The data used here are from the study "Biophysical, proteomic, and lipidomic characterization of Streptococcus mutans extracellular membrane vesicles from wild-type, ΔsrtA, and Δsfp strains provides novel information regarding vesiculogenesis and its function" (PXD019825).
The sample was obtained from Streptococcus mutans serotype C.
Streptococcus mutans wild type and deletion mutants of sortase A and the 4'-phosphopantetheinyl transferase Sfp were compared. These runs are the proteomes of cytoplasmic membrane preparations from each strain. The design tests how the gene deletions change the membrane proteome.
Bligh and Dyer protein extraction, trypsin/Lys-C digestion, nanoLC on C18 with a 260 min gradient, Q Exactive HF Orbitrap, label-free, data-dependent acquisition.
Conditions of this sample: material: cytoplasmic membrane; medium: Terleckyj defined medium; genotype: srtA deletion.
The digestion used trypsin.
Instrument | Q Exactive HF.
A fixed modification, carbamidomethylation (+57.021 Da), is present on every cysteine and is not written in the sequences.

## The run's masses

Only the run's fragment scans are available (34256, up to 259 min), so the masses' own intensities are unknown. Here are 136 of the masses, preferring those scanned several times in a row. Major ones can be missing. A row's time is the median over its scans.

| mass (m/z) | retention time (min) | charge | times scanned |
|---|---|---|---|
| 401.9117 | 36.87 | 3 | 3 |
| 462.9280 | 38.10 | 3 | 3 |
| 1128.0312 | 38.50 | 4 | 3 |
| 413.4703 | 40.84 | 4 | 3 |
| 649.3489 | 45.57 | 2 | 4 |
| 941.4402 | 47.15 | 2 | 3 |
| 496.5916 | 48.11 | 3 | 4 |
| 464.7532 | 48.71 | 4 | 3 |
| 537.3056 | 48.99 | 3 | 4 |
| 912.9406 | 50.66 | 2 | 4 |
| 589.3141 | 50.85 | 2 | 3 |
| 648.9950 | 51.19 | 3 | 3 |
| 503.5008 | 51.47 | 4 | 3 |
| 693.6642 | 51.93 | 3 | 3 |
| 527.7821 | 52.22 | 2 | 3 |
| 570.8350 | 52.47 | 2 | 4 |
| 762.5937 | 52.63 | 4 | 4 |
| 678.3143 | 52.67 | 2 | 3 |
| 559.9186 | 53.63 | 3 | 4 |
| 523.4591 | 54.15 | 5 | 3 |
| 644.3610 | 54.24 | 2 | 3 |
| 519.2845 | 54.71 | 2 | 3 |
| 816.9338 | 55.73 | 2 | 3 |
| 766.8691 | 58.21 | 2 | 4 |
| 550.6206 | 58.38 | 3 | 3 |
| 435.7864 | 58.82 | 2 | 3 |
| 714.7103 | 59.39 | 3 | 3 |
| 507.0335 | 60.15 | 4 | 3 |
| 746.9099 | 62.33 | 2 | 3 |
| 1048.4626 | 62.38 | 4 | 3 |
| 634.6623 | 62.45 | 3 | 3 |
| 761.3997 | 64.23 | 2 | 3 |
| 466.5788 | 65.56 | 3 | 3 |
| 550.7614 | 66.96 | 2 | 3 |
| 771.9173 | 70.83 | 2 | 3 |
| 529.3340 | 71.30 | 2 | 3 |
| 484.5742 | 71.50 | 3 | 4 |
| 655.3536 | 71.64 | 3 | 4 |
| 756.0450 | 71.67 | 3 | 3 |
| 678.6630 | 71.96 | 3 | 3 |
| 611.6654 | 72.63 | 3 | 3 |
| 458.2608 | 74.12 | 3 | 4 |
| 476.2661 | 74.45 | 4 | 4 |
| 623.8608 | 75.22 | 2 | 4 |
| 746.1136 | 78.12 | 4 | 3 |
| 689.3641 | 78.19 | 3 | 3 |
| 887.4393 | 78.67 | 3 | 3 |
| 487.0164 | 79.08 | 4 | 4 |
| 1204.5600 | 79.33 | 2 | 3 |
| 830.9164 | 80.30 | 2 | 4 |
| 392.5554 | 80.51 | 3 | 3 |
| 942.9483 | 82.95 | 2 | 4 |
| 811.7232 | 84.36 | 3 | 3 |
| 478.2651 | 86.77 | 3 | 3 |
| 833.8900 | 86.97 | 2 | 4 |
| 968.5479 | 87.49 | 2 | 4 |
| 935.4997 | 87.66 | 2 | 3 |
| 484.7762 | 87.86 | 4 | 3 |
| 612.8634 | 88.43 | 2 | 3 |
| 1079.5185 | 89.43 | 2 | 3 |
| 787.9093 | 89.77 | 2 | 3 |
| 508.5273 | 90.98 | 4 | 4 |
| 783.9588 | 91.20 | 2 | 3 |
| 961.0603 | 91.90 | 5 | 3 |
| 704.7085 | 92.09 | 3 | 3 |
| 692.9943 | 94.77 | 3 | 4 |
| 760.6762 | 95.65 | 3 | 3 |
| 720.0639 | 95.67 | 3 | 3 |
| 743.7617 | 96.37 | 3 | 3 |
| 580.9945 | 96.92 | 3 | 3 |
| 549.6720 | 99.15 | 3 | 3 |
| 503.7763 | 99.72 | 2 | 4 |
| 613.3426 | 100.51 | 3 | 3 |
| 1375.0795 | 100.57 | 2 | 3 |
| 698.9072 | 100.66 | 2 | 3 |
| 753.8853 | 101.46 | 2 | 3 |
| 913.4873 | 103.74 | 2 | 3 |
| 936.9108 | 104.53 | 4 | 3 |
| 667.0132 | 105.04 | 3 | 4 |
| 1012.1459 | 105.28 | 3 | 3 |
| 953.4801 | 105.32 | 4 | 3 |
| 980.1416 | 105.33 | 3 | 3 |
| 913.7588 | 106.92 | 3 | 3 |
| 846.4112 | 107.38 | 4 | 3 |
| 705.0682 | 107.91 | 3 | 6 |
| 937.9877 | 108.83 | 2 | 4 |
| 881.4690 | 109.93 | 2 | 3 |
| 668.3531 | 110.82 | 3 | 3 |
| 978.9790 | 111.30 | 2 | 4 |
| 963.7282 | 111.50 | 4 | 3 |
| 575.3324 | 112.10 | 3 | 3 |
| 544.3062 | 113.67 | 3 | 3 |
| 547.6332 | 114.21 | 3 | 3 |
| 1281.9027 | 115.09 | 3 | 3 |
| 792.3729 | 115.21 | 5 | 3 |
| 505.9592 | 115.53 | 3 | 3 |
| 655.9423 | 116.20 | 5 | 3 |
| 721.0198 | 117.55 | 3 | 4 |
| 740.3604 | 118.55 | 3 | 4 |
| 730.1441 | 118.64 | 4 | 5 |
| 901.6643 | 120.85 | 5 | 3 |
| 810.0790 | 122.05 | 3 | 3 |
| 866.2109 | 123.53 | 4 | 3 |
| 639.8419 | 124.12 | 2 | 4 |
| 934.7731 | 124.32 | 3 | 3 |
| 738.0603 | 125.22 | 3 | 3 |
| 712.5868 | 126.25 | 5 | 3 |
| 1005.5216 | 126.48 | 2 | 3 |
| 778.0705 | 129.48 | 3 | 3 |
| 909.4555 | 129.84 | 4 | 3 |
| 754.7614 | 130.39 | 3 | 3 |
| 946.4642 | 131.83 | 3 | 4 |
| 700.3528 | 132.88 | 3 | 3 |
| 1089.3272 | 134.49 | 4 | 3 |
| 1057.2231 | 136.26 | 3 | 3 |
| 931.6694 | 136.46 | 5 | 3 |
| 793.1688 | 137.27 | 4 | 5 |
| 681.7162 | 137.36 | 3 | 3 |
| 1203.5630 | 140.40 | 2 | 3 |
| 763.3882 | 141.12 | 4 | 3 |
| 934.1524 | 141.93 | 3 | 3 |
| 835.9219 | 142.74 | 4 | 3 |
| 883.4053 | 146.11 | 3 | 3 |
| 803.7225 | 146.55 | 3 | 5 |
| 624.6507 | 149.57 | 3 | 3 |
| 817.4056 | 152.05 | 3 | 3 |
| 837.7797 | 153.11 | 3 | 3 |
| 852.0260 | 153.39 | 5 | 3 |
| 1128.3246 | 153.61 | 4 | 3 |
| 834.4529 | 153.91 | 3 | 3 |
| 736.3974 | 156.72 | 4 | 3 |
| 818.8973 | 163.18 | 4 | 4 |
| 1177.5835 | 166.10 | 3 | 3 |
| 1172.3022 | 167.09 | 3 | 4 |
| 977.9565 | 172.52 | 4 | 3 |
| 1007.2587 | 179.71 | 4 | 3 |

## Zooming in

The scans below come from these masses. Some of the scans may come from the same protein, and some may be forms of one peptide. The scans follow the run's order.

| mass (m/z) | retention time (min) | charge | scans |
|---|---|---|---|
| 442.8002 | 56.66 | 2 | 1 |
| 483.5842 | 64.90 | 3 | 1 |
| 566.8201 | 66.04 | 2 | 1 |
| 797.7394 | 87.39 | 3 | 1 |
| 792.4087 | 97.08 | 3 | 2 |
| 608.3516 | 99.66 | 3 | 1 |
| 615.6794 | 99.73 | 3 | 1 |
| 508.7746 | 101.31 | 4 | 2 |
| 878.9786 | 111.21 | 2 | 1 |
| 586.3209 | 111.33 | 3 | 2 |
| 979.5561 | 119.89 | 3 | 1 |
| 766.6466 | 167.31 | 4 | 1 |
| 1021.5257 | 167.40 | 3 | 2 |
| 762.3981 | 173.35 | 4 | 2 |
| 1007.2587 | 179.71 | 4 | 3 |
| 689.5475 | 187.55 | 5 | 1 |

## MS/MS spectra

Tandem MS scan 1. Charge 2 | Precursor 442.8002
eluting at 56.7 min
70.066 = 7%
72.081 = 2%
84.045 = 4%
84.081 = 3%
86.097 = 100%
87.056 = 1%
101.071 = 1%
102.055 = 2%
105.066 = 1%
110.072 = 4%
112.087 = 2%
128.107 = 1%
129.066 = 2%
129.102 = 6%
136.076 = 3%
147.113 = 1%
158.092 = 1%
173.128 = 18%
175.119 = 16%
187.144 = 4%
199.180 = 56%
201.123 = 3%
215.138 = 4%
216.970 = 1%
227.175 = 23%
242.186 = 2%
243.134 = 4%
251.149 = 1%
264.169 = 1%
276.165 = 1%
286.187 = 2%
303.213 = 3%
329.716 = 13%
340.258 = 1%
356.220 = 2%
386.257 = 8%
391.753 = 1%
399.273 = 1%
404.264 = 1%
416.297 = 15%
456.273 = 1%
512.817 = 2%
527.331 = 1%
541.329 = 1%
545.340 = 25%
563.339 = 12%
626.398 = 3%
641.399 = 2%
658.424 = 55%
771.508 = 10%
Fragment matches: none made
Top hit: unassigned

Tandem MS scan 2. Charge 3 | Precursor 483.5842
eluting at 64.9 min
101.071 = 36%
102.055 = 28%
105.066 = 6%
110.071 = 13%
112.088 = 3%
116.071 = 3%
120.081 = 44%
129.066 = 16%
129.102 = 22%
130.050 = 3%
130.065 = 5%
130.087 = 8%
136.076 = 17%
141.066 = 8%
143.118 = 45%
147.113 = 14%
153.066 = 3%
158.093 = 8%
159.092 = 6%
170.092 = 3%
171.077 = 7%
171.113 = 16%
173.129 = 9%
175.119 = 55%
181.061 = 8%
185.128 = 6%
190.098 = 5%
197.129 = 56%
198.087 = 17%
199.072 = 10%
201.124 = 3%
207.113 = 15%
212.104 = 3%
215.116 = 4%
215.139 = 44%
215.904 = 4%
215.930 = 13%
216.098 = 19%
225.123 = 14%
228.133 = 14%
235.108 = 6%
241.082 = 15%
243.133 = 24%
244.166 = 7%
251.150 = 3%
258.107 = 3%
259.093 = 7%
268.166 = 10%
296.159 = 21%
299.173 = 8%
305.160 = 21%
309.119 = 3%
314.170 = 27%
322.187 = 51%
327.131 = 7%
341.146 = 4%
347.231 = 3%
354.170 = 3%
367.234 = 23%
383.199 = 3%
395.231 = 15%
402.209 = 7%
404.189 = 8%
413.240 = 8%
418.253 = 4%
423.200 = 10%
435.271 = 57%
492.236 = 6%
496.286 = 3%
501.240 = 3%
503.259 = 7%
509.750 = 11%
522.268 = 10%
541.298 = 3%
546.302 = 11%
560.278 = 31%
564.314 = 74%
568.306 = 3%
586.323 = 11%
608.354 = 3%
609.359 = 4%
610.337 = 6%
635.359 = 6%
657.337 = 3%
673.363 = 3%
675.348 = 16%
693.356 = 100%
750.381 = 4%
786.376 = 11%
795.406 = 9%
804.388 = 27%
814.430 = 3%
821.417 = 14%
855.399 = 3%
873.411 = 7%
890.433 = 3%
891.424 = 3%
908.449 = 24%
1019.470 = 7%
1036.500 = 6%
Fragment matches:
y1 +R: 175.119
y2 +F: 322.187
y3 +L: 435.271
y4 +E: 564.314
y5 +E: 693.356
y6 +Q: 821.417
y7 +S: 908.449
y8 +Q: 1036.500
b2 +EL: 243.133
b3 +A: 314.170
b4 +V: 413.240
b5 +Q: 541.298
y1-NH3: 158.093
y2-NH3: 305.160
y4-H2O: 546.302
y5-H2O: 675.348
y6-NH3: 804.388
y6-H2O²⁺: 402.209
y7-H2O: 890.433
y7-NH3: 891.424
y8-NH3: 1019.470
y8-H2O²⁺: 509.750
b2-H2O: 225.123
b3-H2O: 296.159
b4-H2O: 395.231
a1: 102.055
a2: 215.139
AV-CO internal: 143.118
AV internal: 171.113
QS-H2O internal: 198.087
QS internal: 216.098
VQ internal: 228.133
EE-H2O internal: 241.082
QE internal: 258.107
EE internal: 259.093
AVQ internal: 299.173
immonium Q: 101.071
immonium R-NH3: 112.088
immonium F: 120.081
Top hit: ELAVQSQEELFR
Confidence in the match: 0.99
Likely interfering peptide: LADFDESLGVNDR [z=3] - b2 185.128, y3 404.189, y4 503.259, y5 560.278, y6 673.363

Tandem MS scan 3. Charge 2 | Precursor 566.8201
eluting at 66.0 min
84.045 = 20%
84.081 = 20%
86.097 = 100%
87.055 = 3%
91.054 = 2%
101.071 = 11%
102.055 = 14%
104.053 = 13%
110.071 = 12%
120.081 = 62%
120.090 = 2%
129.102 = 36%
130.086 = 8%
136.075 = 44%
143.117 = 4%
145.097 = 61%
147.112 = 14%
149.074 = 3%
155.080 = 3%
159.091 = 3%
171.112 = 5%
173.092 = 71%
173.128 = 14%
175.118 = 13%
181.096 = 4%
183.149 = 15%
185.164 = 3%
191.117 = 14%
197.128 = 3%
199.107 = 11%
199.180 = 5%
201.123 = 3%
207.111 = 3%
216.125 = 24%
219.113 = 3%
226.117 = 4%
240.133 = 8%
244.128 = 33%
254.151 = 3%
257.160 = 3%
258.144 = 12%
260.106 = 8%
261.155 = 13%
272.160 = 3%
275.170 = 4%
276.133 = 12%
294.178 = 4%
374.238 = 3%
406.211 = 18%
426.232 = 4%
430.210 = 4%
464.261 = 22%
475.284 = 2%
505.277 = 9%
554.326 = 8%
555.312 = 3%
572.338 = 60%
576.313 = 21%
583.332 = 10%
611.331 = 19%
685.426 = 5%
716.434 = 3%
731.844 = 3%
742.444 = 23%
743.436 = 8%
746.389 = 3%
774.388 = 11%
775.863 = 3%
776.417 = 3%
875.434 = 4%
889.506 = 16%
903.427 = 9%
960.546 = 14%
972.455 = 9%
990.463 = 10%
Fragment matches:
y1 +K: 147.112
y2 +N: 261.155
y3 +L: 374.238
y4 +T: 475.284
y5 +P: 572.338
y6 +L: 685.426
y7 +G: 742.444
y8 +F: 889.506
y9 +A: 960.546
b2 +TA: 173.092
b3 +A: 244.128
y1-H2O: 129.102
y1-NH3: 130.086
y5-H2O: 554.326
y5-NH3: 555.312
b2-H2O: 155.080
b3-H2O: 226.117
b5-H2O: 430.210
a2: 145.097
GL-CO internal: 143.117
GL internal: 171.112
PT-H2O internal: 181.096
AF-CO internal: 191.117
PT internal: 199.107
AF internal: 219.113
AFG internal: 276.133
PTLN internal: 426.232
immonium K-NH3: 84.081
immonium L/I: 86.097
immonium N: 87.055
immonium F: 120.081
Top hit: TAAFGLPTLNK
Confidence in the match: 0.99

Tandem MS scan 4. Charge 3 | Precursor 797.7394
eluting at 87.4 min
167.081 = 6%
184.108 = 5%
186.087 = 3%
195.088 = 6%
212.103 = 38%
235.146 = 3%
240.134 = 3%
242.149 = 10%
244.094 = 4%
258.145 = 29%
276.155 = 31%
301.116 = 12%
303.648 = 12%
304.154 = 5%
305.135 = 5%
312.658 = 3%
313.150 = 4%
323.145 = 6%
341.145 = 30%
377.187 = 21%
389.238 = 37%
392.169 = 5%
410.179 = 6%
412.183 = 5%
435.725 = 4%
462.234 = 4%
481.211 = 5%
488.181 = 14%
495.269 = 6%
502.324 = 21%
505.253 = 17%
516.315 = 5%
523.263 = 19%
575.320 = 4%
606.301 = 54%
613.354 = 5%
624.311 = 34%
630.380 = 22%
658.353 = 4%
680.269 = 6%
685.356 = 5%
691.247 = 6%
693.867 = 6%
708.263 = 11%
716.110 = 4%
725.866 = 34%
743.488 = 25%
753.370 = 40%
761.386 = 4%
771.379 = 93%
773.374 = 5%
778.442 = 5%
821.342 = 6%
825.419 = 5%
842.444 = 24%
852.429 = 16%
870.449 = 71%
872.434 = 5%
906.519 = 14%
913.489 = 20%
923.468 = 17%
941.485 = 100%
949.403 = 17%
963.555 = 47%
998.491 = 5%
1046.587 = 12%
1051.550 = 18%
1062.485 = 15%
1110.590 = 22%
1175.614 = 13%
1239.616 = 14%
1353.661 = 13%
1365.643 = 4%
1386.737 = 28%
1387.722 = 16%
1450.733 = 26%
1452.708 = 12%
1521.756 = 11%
Fragment matches:
y2 +EK: 276.155
y3 +I: 389.238
y4 +I: 502.324
y5 +Q: 630.380
y7 +YL: 906.519
y8 +G: 963.555
y9 +M(+15.99): 1110.590
y10 +E: 1239.616
y11 +N: 1353.661
y12 +P: 1450.733
y12²⁺: 725.866
y13 +A: 1521.756
y13²⁺: 761.386
b2 +HG: 195.088
b3 +Q: 323.145
b4 +S: 410.179
b5 +I: 523.263
b6 +T: 624.311
b6²⁺: 312.658
b7 +F: 771.379
b8 +V: 870.449
b8²⁺: 435.725
b9 +A: 941.485
y2-H2O: 258.145
y5-NH3: 613.354
y9-CH4SO: 1046.587
y12-CH4SO²⁺: 693.867
b3-H2O: 305.135
b4-H2O: 392.169
b5-H2O: 505.253
b6-H2O: 606.301
b6-H2O²⁺: 303.648
b7-H2O: 753.370
b7-H2O²⁺: 377.187
b8-H2O: 852.429
b9-H2O: 923.468
b9-H2O²⁺: 462.234
a5: 495.269
a9: 913.489
PN-CO internal: 184.108
GQ internal: 186.087
PN internal: 212.103
LQ internal: 242.149
NE internal: 244.094
PNE internal: 341.145
APNE internal: 412.183
M(+15.99)GYL internal: 481.211
PNEM(+15.99) internal: 488.181
PNEM(+15.99)GY internal: 708.263
Top hit: HGQSITFVAPNEM(+15.99)GYLQIIEK
Confidence in the match: 0.99

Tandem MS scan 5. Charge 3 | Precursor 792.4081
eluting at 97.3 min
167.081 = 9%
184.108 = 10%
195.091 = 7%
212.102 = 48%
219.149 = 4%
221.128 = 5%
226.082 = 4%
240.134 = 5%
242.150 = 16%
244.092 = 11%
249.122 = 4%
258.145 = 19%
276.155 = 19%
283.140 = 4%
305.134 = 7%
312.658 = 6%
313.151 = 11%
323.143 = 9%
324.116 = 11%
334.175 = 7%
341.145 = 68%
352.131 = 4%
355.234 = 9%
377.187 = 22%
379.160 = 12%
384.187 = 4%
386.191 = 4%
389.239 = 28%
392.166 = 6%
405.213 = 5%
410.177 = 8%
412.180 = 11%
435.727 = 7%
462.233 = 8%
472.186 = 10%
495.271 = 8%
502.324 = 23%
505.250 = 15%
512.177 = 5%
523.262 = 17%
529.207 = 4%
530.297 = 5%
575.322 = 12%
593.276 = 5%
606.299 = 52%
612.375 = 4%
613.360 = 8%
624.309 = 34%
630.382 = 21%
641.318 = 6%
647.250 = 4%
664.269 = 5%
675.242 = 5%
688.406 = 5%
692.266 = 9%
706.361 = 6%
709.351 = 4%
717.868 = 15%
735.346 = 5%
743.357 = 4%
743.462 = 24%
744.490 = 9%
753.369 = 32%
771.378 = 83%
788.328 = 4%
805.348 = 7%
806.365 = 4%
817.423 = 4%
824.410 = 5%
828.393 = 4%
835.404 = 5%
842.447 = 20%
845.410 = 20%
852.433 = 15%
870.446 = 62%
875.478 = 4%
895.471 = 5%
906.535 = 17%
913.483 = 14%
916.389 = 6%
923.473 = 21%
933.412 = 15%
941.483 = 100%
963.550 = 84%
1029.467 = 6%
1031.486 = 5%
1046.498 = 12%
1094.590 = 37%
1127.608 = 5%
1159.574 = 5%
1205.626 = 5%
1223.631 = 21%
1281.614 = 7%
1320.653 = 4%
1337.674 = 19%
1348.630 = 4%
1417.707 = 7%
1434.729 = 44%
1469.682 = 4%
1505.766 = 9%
Against scan 4, the neutral mass is about 15.99 Da lighter. Recurring here: that scan's b8²⁺, b9, y2, y3, y4, y5, y7 and y8. Shifted by that mass, divided by the ion's charge: scan 4's y9 to 1094.590, y10 to 1223.631, y11 to 1337.674, y12 to 1434.729, y12²⁺ to 717.868.
Fragment matches:
y2 +EK: 276.155
y3 +I: 389.239
y4 +I: 502.324
y5 +Q: 630.382
y6 +L: 743.462
y7 +Y: 906.535
y8 +G: 963.550
y9 +M: 1094.590
y10 +E: 1223.631
y11 +N: 1337.674
y12 +P: 1434.729
y12²⁺: 717.868
y13 +A: 1505.766
b3 +HGQ: 323.143
b4 +S: 410.177
b5 +I: 523.262
b6 +T: 624.309
b6²⁺: 312.658
b7 +F: 771.378
b7²⁺: 386.191
b8 +V: 870.446
b8²⁺: 435.727
b9 +A: 941.483
b12 +PNE: 1281.614
b12²⁺: 641.318
b14 +MG: 1469.682
b14²⁺: 735.346
y2-H2O: 258.145
y5-H2O: 612.375
y5-NH3: 613.360
y10-H2O: 1205.626
y11-NH3: 1320.653
y12-NH3: 1417.707
y12-NH3²⁺: 709.351
b3-H2O: 305.134
b4-H2O: 392.166
b5-H2O: 505.250
b6-H2O: 606.299
b7-H2O: 753.369
b7-H2O²⁺: 377.187
b8-H2O: 852.433
b9-H2O: 923.473
a5: 495.271
a8: 842.447
a9: 913.483
PN-CO internal: 184.108
PN internal: 212.102
TF-CO internal: 221.128
NE-H2O internal: 226.082
LQ internal: 242.150
NE internal: 244.092
TF internal: 249.122
APN internal: 283.140
GYL internal: 334.175
PNE internal: 341.145
MGY internal: 352.131
LQI internal: 355.234
YLQ internal: 405.213
APNE internal: 412.180
GYLQ internal: 462.233
PNEM internal: 472.186
PNEMG internal: 529.207
PNEMGY internal: 692.266
Top hit: HGQSITFVAPNEMGYLQIIEK
Confidence in the match: 0.99

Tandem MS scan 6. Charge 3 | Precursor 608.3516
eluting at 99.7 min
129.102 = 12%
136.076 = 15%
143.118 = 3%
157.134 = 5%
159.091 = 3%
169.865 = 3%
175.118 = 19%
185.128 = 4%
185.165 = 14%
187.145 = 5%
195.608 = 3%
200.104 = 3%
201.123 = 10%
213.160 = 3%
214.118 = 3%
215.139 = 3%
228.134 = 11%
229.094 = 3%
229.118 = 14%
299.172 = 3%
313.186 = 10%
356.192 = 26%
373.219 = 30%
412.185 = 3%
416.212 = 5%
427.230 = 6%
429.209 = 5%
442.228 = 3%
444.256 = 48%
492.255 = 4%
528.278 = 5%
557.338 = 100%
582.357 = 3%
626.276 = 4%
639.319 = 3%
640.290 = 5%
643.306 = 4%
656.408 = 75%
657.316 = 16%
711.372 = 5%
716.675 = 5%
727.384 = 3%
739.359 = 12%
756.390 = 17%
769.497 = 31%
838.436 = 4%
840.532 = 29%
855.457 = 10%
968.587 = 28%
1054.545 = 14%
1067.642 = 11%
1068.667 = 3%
Fragment matches:
y1 +R: 175.118
y3 +PT: 373.219
y4 +A: 444.256
y5 +I: 557.338
y6 +V: 656.408
y7 +L: 769.497
y8 +A: 840.532
y9 +Q: 968.587
y10 +V: 1067.642
b2 +ID: 229.118
b6: 657.316
b7 +V: 756.390
b8 +V: 855.457
b10 +QA: 1054.545
y3-NH3: 356.192
y4-NH3: 427.230
y4-NH3²⁺: 214.118
b6-H2O: 639.319
b6-NH3: 640.290
b7-NH3: 739.359
b8-NH3: 838.436
a2: 201.123
AL-CO internal: 157.134
AL internal: 185.128
LV-CO internal: 185.165
QA internal: 200.104
LV internal: 213.160
VQ internal: 228.134
NN internal: 229.094
VQA internal: 299.172
NVV internal: 313.186
VTNN internal: 429.209
Top hit: IDVTNNVVQALVIAPTR
Confidence in the match: 0.99

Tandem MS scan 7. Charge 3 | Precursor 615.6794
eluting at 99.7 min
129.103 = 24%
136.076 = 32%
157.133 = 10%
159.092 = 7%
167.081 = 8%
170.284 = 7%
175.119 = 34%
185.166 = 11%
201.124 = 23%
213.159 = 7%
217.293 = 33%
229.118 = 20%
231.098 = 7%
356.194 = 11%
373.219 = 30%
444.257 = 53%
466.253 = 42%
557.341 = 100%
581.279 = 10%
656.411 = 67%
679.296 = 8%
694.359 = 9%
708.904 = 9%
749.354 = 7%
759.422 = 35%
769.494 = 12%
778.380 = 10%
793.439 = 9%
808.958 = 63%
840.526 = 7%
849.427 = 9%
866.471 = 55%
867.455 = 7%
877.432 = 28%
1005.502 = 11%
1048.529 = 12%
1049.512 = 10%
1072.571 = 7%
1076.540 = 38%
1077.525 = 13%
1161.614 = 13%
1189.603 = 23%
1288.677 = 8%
Fragment matches: none made
Top hit: none found

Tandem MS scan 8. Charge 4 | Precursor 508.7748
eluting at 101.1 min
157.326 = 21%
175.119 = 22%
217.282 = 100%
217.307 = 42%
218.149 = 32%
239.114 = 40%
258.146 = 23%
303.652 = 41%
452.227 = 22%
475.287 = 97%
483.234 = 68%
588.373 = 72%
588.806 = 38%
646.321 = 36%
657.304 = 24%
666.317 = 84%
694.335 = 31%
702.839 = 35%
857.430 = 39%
Fragment matches:
y2 +AK: 218.149
y5 +SAV: 475.287
y6 +L: 588.373
b7²⁺: 452.227
b11²⁺: 666.317
SAV internal: 258.146
Top hit: M(+15.99)KFTELHLAEDILSAVAK
Confidence in the match: 0.90

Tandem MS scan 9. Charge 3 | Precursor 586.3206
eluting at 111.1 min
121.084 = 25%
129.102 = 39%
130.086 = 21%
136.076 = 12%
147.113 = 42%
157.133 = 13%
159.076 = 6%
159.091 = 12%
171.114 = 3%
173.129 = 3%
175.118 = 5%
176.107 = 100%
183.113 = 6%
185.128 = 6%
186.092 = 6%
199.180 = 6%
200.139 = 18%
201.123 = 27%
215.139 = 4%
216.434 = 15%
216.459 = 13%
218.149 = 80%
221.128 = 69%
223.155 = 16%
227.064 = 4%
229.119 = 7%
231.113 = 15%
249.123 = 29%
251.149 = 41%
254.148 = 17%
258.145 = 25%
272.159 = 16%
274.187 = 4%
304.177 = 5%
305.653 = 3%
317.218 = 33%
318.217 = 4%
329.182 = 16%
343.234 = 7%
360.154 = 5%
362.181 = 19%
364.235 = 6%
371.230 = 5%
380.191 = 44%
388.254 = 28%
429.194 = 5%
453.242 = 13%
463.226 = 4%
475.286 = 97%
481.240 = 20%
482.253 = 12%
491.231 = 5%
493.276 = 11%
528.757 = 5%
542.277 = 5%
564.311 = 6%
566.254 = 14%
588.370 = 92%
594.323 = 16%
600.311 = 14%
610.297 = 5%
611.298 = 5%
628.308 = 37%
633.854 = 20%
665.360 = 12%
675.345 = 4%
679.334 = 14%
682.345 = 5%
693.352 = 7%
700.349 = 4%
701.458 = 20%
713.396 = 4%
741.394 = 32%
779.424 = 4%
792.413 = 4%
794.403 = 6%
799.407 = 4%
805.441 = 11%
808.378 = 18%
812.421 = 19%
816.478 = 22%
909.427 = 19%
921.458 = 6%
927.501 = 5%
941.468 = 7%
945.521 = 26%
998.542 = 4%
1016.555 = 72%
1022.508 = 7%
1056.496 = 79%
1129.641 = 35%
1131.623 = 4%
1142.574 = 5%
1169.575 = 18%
Relative to scan 8, this peptide measures about 275.13 Da lighter. Recurring here: that scan's y2, y5 and y6. Shifted by that mass, divided by the ion's charge: that scan's b11²⁺ to 528.757 (b9²⁺ here).
Fragment matches:
y1 +K: 147.113
y2 +A: 218.149
y3 +V: 317.218
y4 +A: 388.254
y5 +S: 475.286
y6 +L: 588.370
y7 +I: 701.458
y8 +D: 816.478
y9 +E: 945.521
y10 +A: 1016.555
y11 +L: 1129.641
y12²⁺ +H: 633.854
y15²⁺ +TEL: 805.441
b2 +FT: 249.123
b5 +ELH: 628.308
b6 +L: 741.394
b7 +A: 812.421
b8 +E: 941.468
b9 +D: 1056.496
b9²⁺: 528.757
b10 +I: 1169.575
y1-H2O: 129.102
y1-NH3: 130.086
y2-H2O: 200.139
y2-NH3: 201.123
y4-NH3: 371.230
y10-H2O: 998.542
b2-H2O: 231.113
b3-H2O: 360.154
b5-H2O: 610.297
b5-H2O²⁺: 305.653
a2: 221.128
a5: 600.311
a6: 713.396
LA-CO internal: 157.133
SA internal: 159.076
AV internal: 171.114
LA internal: 185.128
LH-CO internal: 223.155
DI internal: 229.119
LH internal: 251.149
LSA-H2O internal: 254.148
SAV internal: 258.145
LSA internal: 272.159
SAVA internal: 329.182
ELH-H2O internal: 362.181
LHL internal: 364.235
ELH internal: 380.191
LAED internal: 429.194
TELH internal: 481.240
ELHL internal: 493.276
Top hit: FTELHLAEDILSAVAK
Confidence in the match: 0.99

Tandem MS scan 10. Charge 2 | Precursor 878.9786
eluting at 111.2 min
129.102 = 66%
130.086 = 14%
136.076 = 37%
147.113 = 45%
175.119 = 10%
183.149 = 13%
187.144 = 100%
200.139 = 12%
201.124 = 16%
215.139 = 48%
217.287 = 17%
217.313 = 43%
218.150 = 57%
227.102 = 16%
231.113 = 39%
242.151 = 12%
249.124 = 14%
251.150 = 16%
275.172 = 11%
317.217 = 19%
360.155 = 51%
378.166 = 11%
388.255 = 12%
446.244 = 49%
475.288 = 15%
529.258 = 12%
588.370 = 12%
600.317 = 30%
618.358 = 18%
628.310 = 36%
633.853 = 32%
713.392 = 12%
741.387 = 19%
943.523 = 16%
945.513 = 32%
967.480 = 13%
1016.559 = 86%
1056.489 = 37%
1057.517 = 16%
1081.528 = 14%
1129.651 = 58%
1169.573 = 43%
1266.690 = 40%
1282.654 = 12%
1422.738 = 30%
The same neutral mass as scan 9, in a different charge state and at about the same time. The peaks in common include that scan's y3, y4, y5, y6, y9, y10, y11 and y12²⁺.
Fragment matches:
y1 +K: 147.113
y2 +A: 218.150
y3 +V: 317.217
y4 +A: 388.255
y5 +S: 475.288
y6 +L: 588.370
y9 +EDI: 945.513
y10 +A: 1016.559
y11 +L: 1129.651
y12 +H: 1266.690
y12²⁺: 633.853
b2 +FT: 249.124
b3 +E: 378.166
b5 +LH: 628.310
b6 +L: 741.387
b9 +AED: 1056.489
b10 +I: 1169.573
b11 +L: 1282.654
y1-H2O: 129.102
y1-NH3: 130.086
y2-H2O: 200.139
y2-NH3: 201.124
b2-H2O: 231.113
b3-H2O: 360.155
b13-H2O: 1422.738
a5: 600.317
a6: 713.392
AVA internal: 242.151
LH internal: 251.150
Top hit: FTELHLAEDILSAVAK
Confidence in the match: 0.99

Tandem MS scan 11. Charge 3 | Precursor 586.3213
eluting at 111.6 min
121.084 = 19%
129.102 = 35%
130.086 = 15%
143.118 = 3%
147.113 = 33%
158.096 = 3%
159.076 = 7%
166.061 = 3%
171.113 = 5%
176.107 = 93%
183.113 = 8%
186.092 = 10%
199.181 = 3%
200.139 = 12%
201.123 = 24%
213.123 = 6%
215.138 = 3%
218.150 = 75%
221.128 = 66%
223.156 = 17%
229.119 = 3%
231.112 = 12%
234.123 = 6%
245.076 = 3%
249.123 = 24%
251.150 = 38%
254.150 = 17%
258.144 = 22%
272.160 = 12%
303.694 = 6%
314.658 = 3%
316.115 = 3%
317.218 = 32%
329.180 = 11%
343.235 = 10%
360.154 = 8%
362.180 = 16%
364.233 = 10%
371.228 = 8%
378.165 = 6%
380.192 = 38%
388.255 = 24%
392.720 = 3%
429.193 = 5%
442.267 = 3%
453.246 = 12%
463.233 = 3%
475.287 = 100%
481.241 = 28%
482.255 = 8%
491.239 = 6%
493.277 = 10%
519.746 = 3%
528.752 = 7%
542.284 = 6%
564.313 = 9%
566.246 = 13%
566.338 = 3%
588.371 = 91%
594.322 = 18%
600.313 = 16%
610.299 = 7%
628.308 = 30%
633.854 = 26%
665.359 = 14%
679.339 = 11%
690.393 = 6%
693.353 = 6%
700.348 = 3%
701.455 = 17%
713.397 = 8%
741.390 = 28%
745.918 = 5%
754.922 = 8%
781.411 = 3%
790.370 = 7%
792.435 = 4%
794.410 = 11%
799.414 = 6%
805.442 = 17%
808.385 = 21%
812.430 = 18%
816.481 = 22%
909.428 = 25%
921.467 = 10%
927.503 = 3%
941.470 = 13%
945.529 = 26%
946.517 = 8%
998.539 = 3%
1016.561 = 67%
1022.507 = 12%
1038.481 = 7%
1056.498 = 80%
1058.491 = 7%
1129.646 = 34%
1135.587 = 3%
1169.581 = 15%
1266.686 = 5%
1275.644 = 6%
The same neutral mass as scan 10, in a different charge state and at about the same time. Shared peaks include that scan's y3, y4, y5, y6, y9, y10, y11 and y12²⁺.
Fragment matches:
y1 +K: 147.113
y2 +A: 218.150
y3 +V: 317.218
y4 +A: 388.255
y5 +S: 475.287
y6 +L: 588.371
y7 +I: 701.455
y8 +D: 816.481
y9 +E: 945.529
y10 +A: 1016.561
y11 +L: 1129.646
y12²⁺ +H: 633.854
y13²⁺ +L: 690.393
y14²⁺ +E: 754.922
y15²⁺ +T: 805.442
b2 +FT: 249.123
b3 +E: 378.165
b5 +LH: 628.308
b5²⁺: 314.658
b6 +L: 741.390
b7 +A: 812.430
b8 +E: 941.470
b9 +D: 1056.498
b9²⁺: 528.752
b10 +I: 1169.581
y1-H2O: 129.102
y1-NH3: 130.086
y2-H2O: 200.139
y2-NH3: 201.123
y4-NH3: 371.228
y14-H2O²⁺: 745.918
b2-H2O: 231.112
b3-H2O: 360.154
b5-H2O: 610.299
b9-H2O: 1038.481
b9-H2O²⁺: 519.746
a2: 221.128
a5: 600.313
a6: 713.397
AV-CO internal: 143.118
SA internal: 159.076
AV internal: 171.113
LH-CO internal: 223.156
DI internal: 229.119
ED internal: 245.076
LH internal: 251.150
LSA-H2O internal: 254.150
SAV internal: 258.144
LSA internal: 272.160
AED internal: 316.115
SAVA internal: 329.180
ELH-H2O internal: 362.180
LHL internal: 364.233
ELH internal: 380.192
TELH internal: 481.241
ELHL internal: 493.277
Top hit: FTELHLAEDILSAVAK
Confidence in the match: 0.99

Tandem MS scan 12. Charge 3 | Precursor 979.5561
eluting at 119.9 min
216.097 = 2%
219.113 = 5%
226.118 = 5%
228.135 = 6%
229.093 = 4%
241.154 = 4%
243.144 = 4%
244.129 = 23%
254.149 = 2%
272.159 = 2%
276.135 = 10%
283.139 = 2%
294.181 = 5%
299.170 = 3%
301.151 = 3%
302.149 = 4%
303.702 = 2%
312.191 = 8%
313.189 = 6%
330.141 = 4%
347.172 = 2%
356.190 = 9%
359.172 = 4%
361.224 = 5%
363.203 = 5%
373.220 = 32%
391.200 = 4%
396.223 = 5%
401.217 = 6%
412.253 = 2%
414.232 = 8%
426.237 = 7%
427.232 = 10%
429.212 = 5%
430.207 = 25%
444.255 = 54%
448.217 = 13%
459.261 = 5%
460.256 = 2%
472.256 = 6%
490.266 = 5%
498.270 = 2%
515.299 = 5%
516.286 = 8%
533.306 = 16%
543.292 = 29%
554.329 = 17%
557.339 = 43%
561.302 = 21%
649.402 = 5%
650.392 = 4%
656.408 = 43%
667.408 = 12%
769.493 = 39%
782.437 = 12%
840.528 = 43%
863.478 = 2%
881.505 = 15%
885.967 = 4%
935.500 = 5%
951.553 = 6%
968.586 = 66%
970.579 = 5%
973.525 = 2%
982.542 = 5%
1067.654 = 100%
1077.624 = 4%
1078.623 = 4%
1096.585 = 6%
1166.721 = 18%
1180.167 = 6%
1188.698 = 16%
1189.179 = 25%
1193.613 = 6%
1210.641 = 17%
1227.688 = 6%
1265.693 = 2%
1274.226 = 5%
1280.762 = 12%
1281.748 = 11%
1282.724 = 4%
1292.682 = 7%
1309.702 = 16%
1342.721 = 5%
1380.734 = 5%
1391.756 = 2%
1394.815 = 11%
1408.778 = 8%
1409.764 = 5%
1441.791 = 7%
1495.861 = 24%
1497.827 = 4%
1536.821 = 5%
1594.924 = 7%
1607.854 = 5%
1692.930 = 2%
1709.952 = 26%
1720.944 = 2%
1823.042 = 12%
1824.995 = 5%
Against scan 6, this peptide measures about 1113.61 Da heavier. Recurring here: that scan's y3, y4, y5, y6, y7, y8, y9 and y10. Shifted by that mass: scan 6's b2 to 1342.721 (b13 here).
Fragment matches:
y3 +PTR: 373.220
y4 +A: 444.255
y5 +I: 557.339
y6 +V: 656.408
y7 +L: 769.493
y8 +A: 840.528
y9 +Q: 968.586
y10 +V: 1067.654
y11 +V: 1166.721
y12 +N: 1280.762
y13 +N: 1394.815
y14 +T: 1495.861
y15 +V: 1594.924
y16 +D: 1709.952
y17 +I: 1823.042
y22²⁺: 1188.698
b3 +TAA: 244.129
b4 +F: 391.200
b5 +G: 448.217
b6 +L: 561.302
b13: 1342.721
b14 +V: 1441.791
b17²⁺ +TNN: 885.967
b18²⁺ +V: 935.500
b25²⁺: 1282.724
y3-NH3: 356.190
y4-NH3: 427.232
y8-NH3²⁺: 412.253
y9-NH3: 951.553
y16-NH3: 1692.930
y22-NH3²⁺: 1180.167
b3-H2O: 226.118
b5-H2O: 430.207
b6-H2O: 543.292
b25-NH3²⁺: 1274.226
a4: 363.203
a6: 533.306
TN internal: 216.097
AF internal: 219.113
LN internal: 228.135
NN internal: 229.093
NK internal: 243.144
AFG internal: 276.135
LPT-H2O internal: 294.181
VQA internal: 299.170
LPT internal: 312.191
NVV internal: 313.189
TNN internal: 330.141
AAFG internal: 347.172
VTNN internal: 429.212
PTLNK internal: 554.329
PTLNKI internal: 667.408
Top hit: TAAFGLPTLNKIDVTNNVVQALVIAPTR
Confidence in the match: 0.99

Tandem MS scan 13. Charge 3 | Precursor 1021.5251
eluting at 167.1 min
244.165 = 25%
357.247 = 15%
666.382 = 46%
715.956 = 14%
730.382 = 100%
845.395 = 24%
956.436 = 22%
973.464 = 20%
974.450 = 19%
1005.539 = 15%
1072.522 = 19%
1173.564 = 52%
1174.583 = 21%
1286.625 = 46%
Fragment matches:
y2 +PK: 244.165
y3 +L: 357.247
y6 +PEM(+15.99): 730.382
y8 +QD: 973.464
y9 +V: 1072.522
y10 +T: 1173.564
b8: 845.395
b9 +E: 974.450
b12 +LAQ: 1286.625
y6-CH4SO: 666.382
b9-H2O: 956.436
Top hit: LAAEFSPEELAQYILTLTVQDPEM(+15.99)LPK
Confidence in the match: 0.90

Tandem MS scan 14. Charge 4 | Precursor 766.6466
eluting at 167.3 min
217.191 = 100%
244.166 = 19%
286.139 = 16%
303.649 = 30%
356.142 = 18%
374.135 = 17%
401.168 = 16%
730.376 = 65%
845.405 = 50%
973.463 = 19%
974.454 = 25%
Fragment matches:
y2 +PK: 244.166
y6: 730.376
y8 +QD: 973.463
b8: 845.405
b9 +E: 974.454
PEM(+15.99) internal: 374.135
Top hit: LAAEFSPEELAQYILTLTVQDPEM(+15.99)LPK at M+1
Confidence in the match: 0.60

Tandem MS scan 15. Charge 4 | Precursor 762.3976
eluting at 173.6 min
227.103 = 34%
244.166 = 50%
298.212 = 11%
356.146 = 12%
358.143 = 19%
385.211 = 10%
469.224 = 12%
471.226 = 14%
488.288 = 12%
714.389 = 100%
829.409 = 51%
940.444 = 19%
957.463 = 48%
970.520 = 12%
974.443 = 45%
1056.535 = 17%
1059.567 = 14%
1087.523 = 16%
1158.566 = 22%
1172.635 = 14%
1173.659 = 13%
Against scan 13, this peptide measures about 15.99 Da lighter. Recurring here: that scan's b9 and y2. Moved by the same mass: that scan's y6 to 714.389, y8 to 957.463, y9 to 1056.535.
Fragment matches:
y2 +PK: 244.166
y4 +ML: 488.288
y6 +PE: 714.389
y7 +D: 829.409
y8 +Q: 957.463
y9 +V: 1056.535
b4: 385.211
b9: 974.443
b10 +L: 1087.523
b11 +A: 1158.566
y8-NH3: 940.444
PE internal: 227.103
PEE internal: 356.146
PEM internal: 358.143
PEEL internal: 469.224
PEML internal: 471.226
Top hit: LAAEFSPEELAQYILTLTVQDPEMLPK
Confidence in the match: 0.90

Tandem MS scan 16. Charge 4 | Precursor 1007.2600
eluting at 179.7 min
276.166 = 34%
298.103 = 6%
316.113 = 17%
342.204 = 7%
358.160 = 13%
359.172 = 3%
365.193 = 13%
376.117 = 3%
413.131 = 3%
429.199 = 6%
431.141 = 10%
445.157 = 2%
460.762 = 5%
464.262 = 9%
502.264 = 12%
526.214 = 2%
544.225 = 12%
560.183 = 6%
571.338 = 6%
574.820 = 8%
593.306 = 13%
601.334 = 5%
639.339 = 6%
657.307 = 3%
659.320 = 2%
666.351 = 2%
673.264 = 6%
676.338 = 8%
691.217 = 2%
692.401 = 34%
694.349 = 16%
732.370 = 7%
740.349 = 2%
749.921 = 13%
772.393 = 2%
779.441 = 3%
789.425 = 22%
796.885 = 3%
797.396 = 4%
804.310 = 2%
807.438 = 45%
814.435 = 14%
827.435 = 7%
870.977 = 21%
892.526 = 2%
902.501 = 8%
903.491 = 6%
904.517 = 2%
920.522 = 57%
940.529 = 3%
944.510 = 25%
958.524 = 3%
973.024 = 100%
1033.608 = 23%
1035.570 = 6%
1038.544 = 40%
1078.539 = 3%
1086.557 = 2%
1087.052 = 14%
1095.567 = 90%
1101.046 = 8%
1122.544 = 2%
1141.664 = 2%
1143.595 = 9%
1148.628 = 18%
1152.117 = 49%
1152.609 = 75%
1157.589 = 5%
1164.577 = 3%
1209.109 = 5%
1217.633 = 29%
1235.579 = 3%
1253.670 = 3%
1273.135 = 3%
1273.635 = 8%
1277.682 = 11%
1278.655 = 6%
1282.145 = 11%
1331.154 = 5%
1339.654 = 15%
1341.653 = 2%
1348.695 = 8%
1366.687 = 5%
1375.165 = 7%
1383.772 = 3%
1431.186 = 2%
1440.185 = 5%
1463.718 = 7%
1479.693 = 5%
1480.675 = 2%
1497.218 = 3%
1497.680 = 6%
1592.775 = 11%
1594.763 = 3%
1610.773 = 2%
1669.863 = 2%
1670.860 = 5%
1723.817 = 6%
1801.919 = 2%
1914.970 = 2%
Fragment matches:
y2 +TR: 276.166
y4 +PE: 502.264
y5 +V: 601.334
y10: 1141.664
y10²⁺: 571.338
y12 +IE: 1383.772
y12²⁺: 692.401
y13²⁺ +D: 749.921
y14²⁺ +E: 814.435
y15²⁺ +L: 870.977
y16²⁺ +F: 944.510
y17²⁺ +G: 973.024
y18²⁺ +M: 1038.544
y19²⁺ +N: 1095.567
y20²⁺ +L: 1152.117
y21²⁺ +M: 1217.633
y22²⁺ +E: 1282.145
y23²⁺ +D: 1339.654
y24²⁺ +A: 1375.165
y26²⁺ +DE: 1497.218
b3 +LNH: 365.193
b4 +V: 464.262
b5 +E: 593.306
b6 +T: 694.349
b7 +L: 807.438
b8 +I: 920.522
b8²⁺: 460.762
b9 +L: 1033.608
b10 +D: 1148.628
b10²⁺: 574.820
b11 +E: 1277.682
b11²⁺: 639.339
b12 +A: 1348.695
b13 +D: 1463.718
b13²⁺: 732.370
b14 +E: 1592.775
b14²⁺: 796.885
b15 +M: 1723.817
y7-NH3: 827.435
y8-NH3: 940.529
y11-NH3: 1253.670
y19-H2O²⁺: 1086.557
y19-NH3²⁺: 1087.052
y20-NH3²⁺: 1143.595
y21-NH3²⁺: 1209.109
y22-H2O²⁺: 1273.135
y22-NH3²⁺: 1273.635
y23-NH3²⁺: 1331.154
y24-NH3²⁺: 1366.687
y25-NH3²⁺: 1431.186
b6-H2O: 676.338
b7-H2O: 789.425
b8-H2O: 902.501
b8-NH3: 903.491
b12-NH3²⁺: 666.351
a7: 779.441
a8: 892.526
DEA-H2O internal: 298.103
DEA internal: 316.113
ILD internal: 342.204
LDE internal: 358.160
MLN internal: 359.172
DEM internal: 376.117
LDEA internal: 429.199
DEAD internal: 431.141
EADE internal: 445.157
y20²⁺+i: 1152.609
Top hit: LNHVETLILDEADEMLNMGFLEDIEAIISRVPETR
Confidence in the match: 0.99

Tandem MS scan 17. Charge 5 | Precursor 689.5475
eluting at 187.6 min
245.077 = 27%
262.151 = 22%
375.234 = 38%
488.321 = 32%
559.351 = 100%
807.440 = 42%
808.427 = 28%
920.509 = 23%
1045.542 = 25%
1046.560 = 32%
Compared with scan 16, this peptide measures about 582.31 Da lighter. Recurring here: scan 16's b7 and b8. Moved by the same mass: scan 16's y10 to 559.351 (y5 here).
Fragment matches:
y2 +SR: 262.151
y3 +I: 375.234
y4 +I: 488.321
y5 +A: 559.351
y9: 1045.542
b7: 807.440
b8 +I: 920.509
DE internal: 245.077
Top hit: LNHVETLILDEADEMLNMGFLEDIEAIISR
Confidence in the match: 0.60

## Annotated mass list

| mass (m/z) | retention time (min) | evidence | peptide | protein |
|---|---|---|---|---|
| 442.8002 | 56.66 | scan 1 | unknown | - |
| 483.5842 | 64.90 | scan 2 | ELAVQSQEELFR | cshA |
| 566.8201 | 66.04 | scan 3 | TAAFGLPTLNK | cshA |
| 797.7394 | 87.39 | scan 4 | HGQSITFVAPNEM(+15.99)GYLQIIEK | cshA |
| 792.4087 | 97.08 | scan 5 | HGQSITFVAPNEMGYLQIIEK | cshA |
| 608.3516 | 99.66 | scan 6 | IDVTNNVVQALVIAPTR | cshA |
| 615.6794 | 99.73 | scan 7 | unknown | - |
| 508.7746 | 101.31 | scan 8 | M(+15.99)KFTELHLAEDILSAVAK | cshA |
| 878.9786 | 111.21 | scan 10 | FTELHLAEDILSAVAK | cshA |
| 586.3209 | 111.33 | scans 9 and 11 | FTELHLAEDILSAVAK | cshA |
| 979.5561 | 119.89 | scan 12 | TAAFGLPTLNKIDVTNNVVQALVIAPTR | cshA |
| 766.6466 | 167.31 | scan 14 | LAAEFSPEELAQYILTLTVQDPEM(+15.99)LPK at M+1 (uncertain) | cshA, if the peptide is right |
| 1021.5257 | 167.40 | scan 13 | LAAEFSPEELAQYILTLTVQDPEM(+15.99)LPK | cshA |
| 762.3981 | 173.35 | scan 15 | LAAEFSPEELAQYILTLTVQDPEMLPK | cshA |
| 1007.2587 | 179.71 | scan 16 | LNHVETLILDEADEMLNMGFLEDIEAIISRVPETR | cshA |
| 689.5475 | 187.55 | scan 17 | LNHVETLILDEADEMLNMGFLEDIEAIISR (uncertain) | cshA, if the peptide is right |

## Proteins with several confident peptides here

- Scans 2, 3, 4, 5, 6, 8, 9, 10, 11, 12, 13, 15 and 16: 9 peptides of DEAD-box ATP-dependent RNA helicase CshA (cshA, A0AAX1K0W5). These scans cover residues 1-18, 52-91, 141-175, 336-356 and 408-434 of its 517 residues. Scans 14 and 17 may belong here too.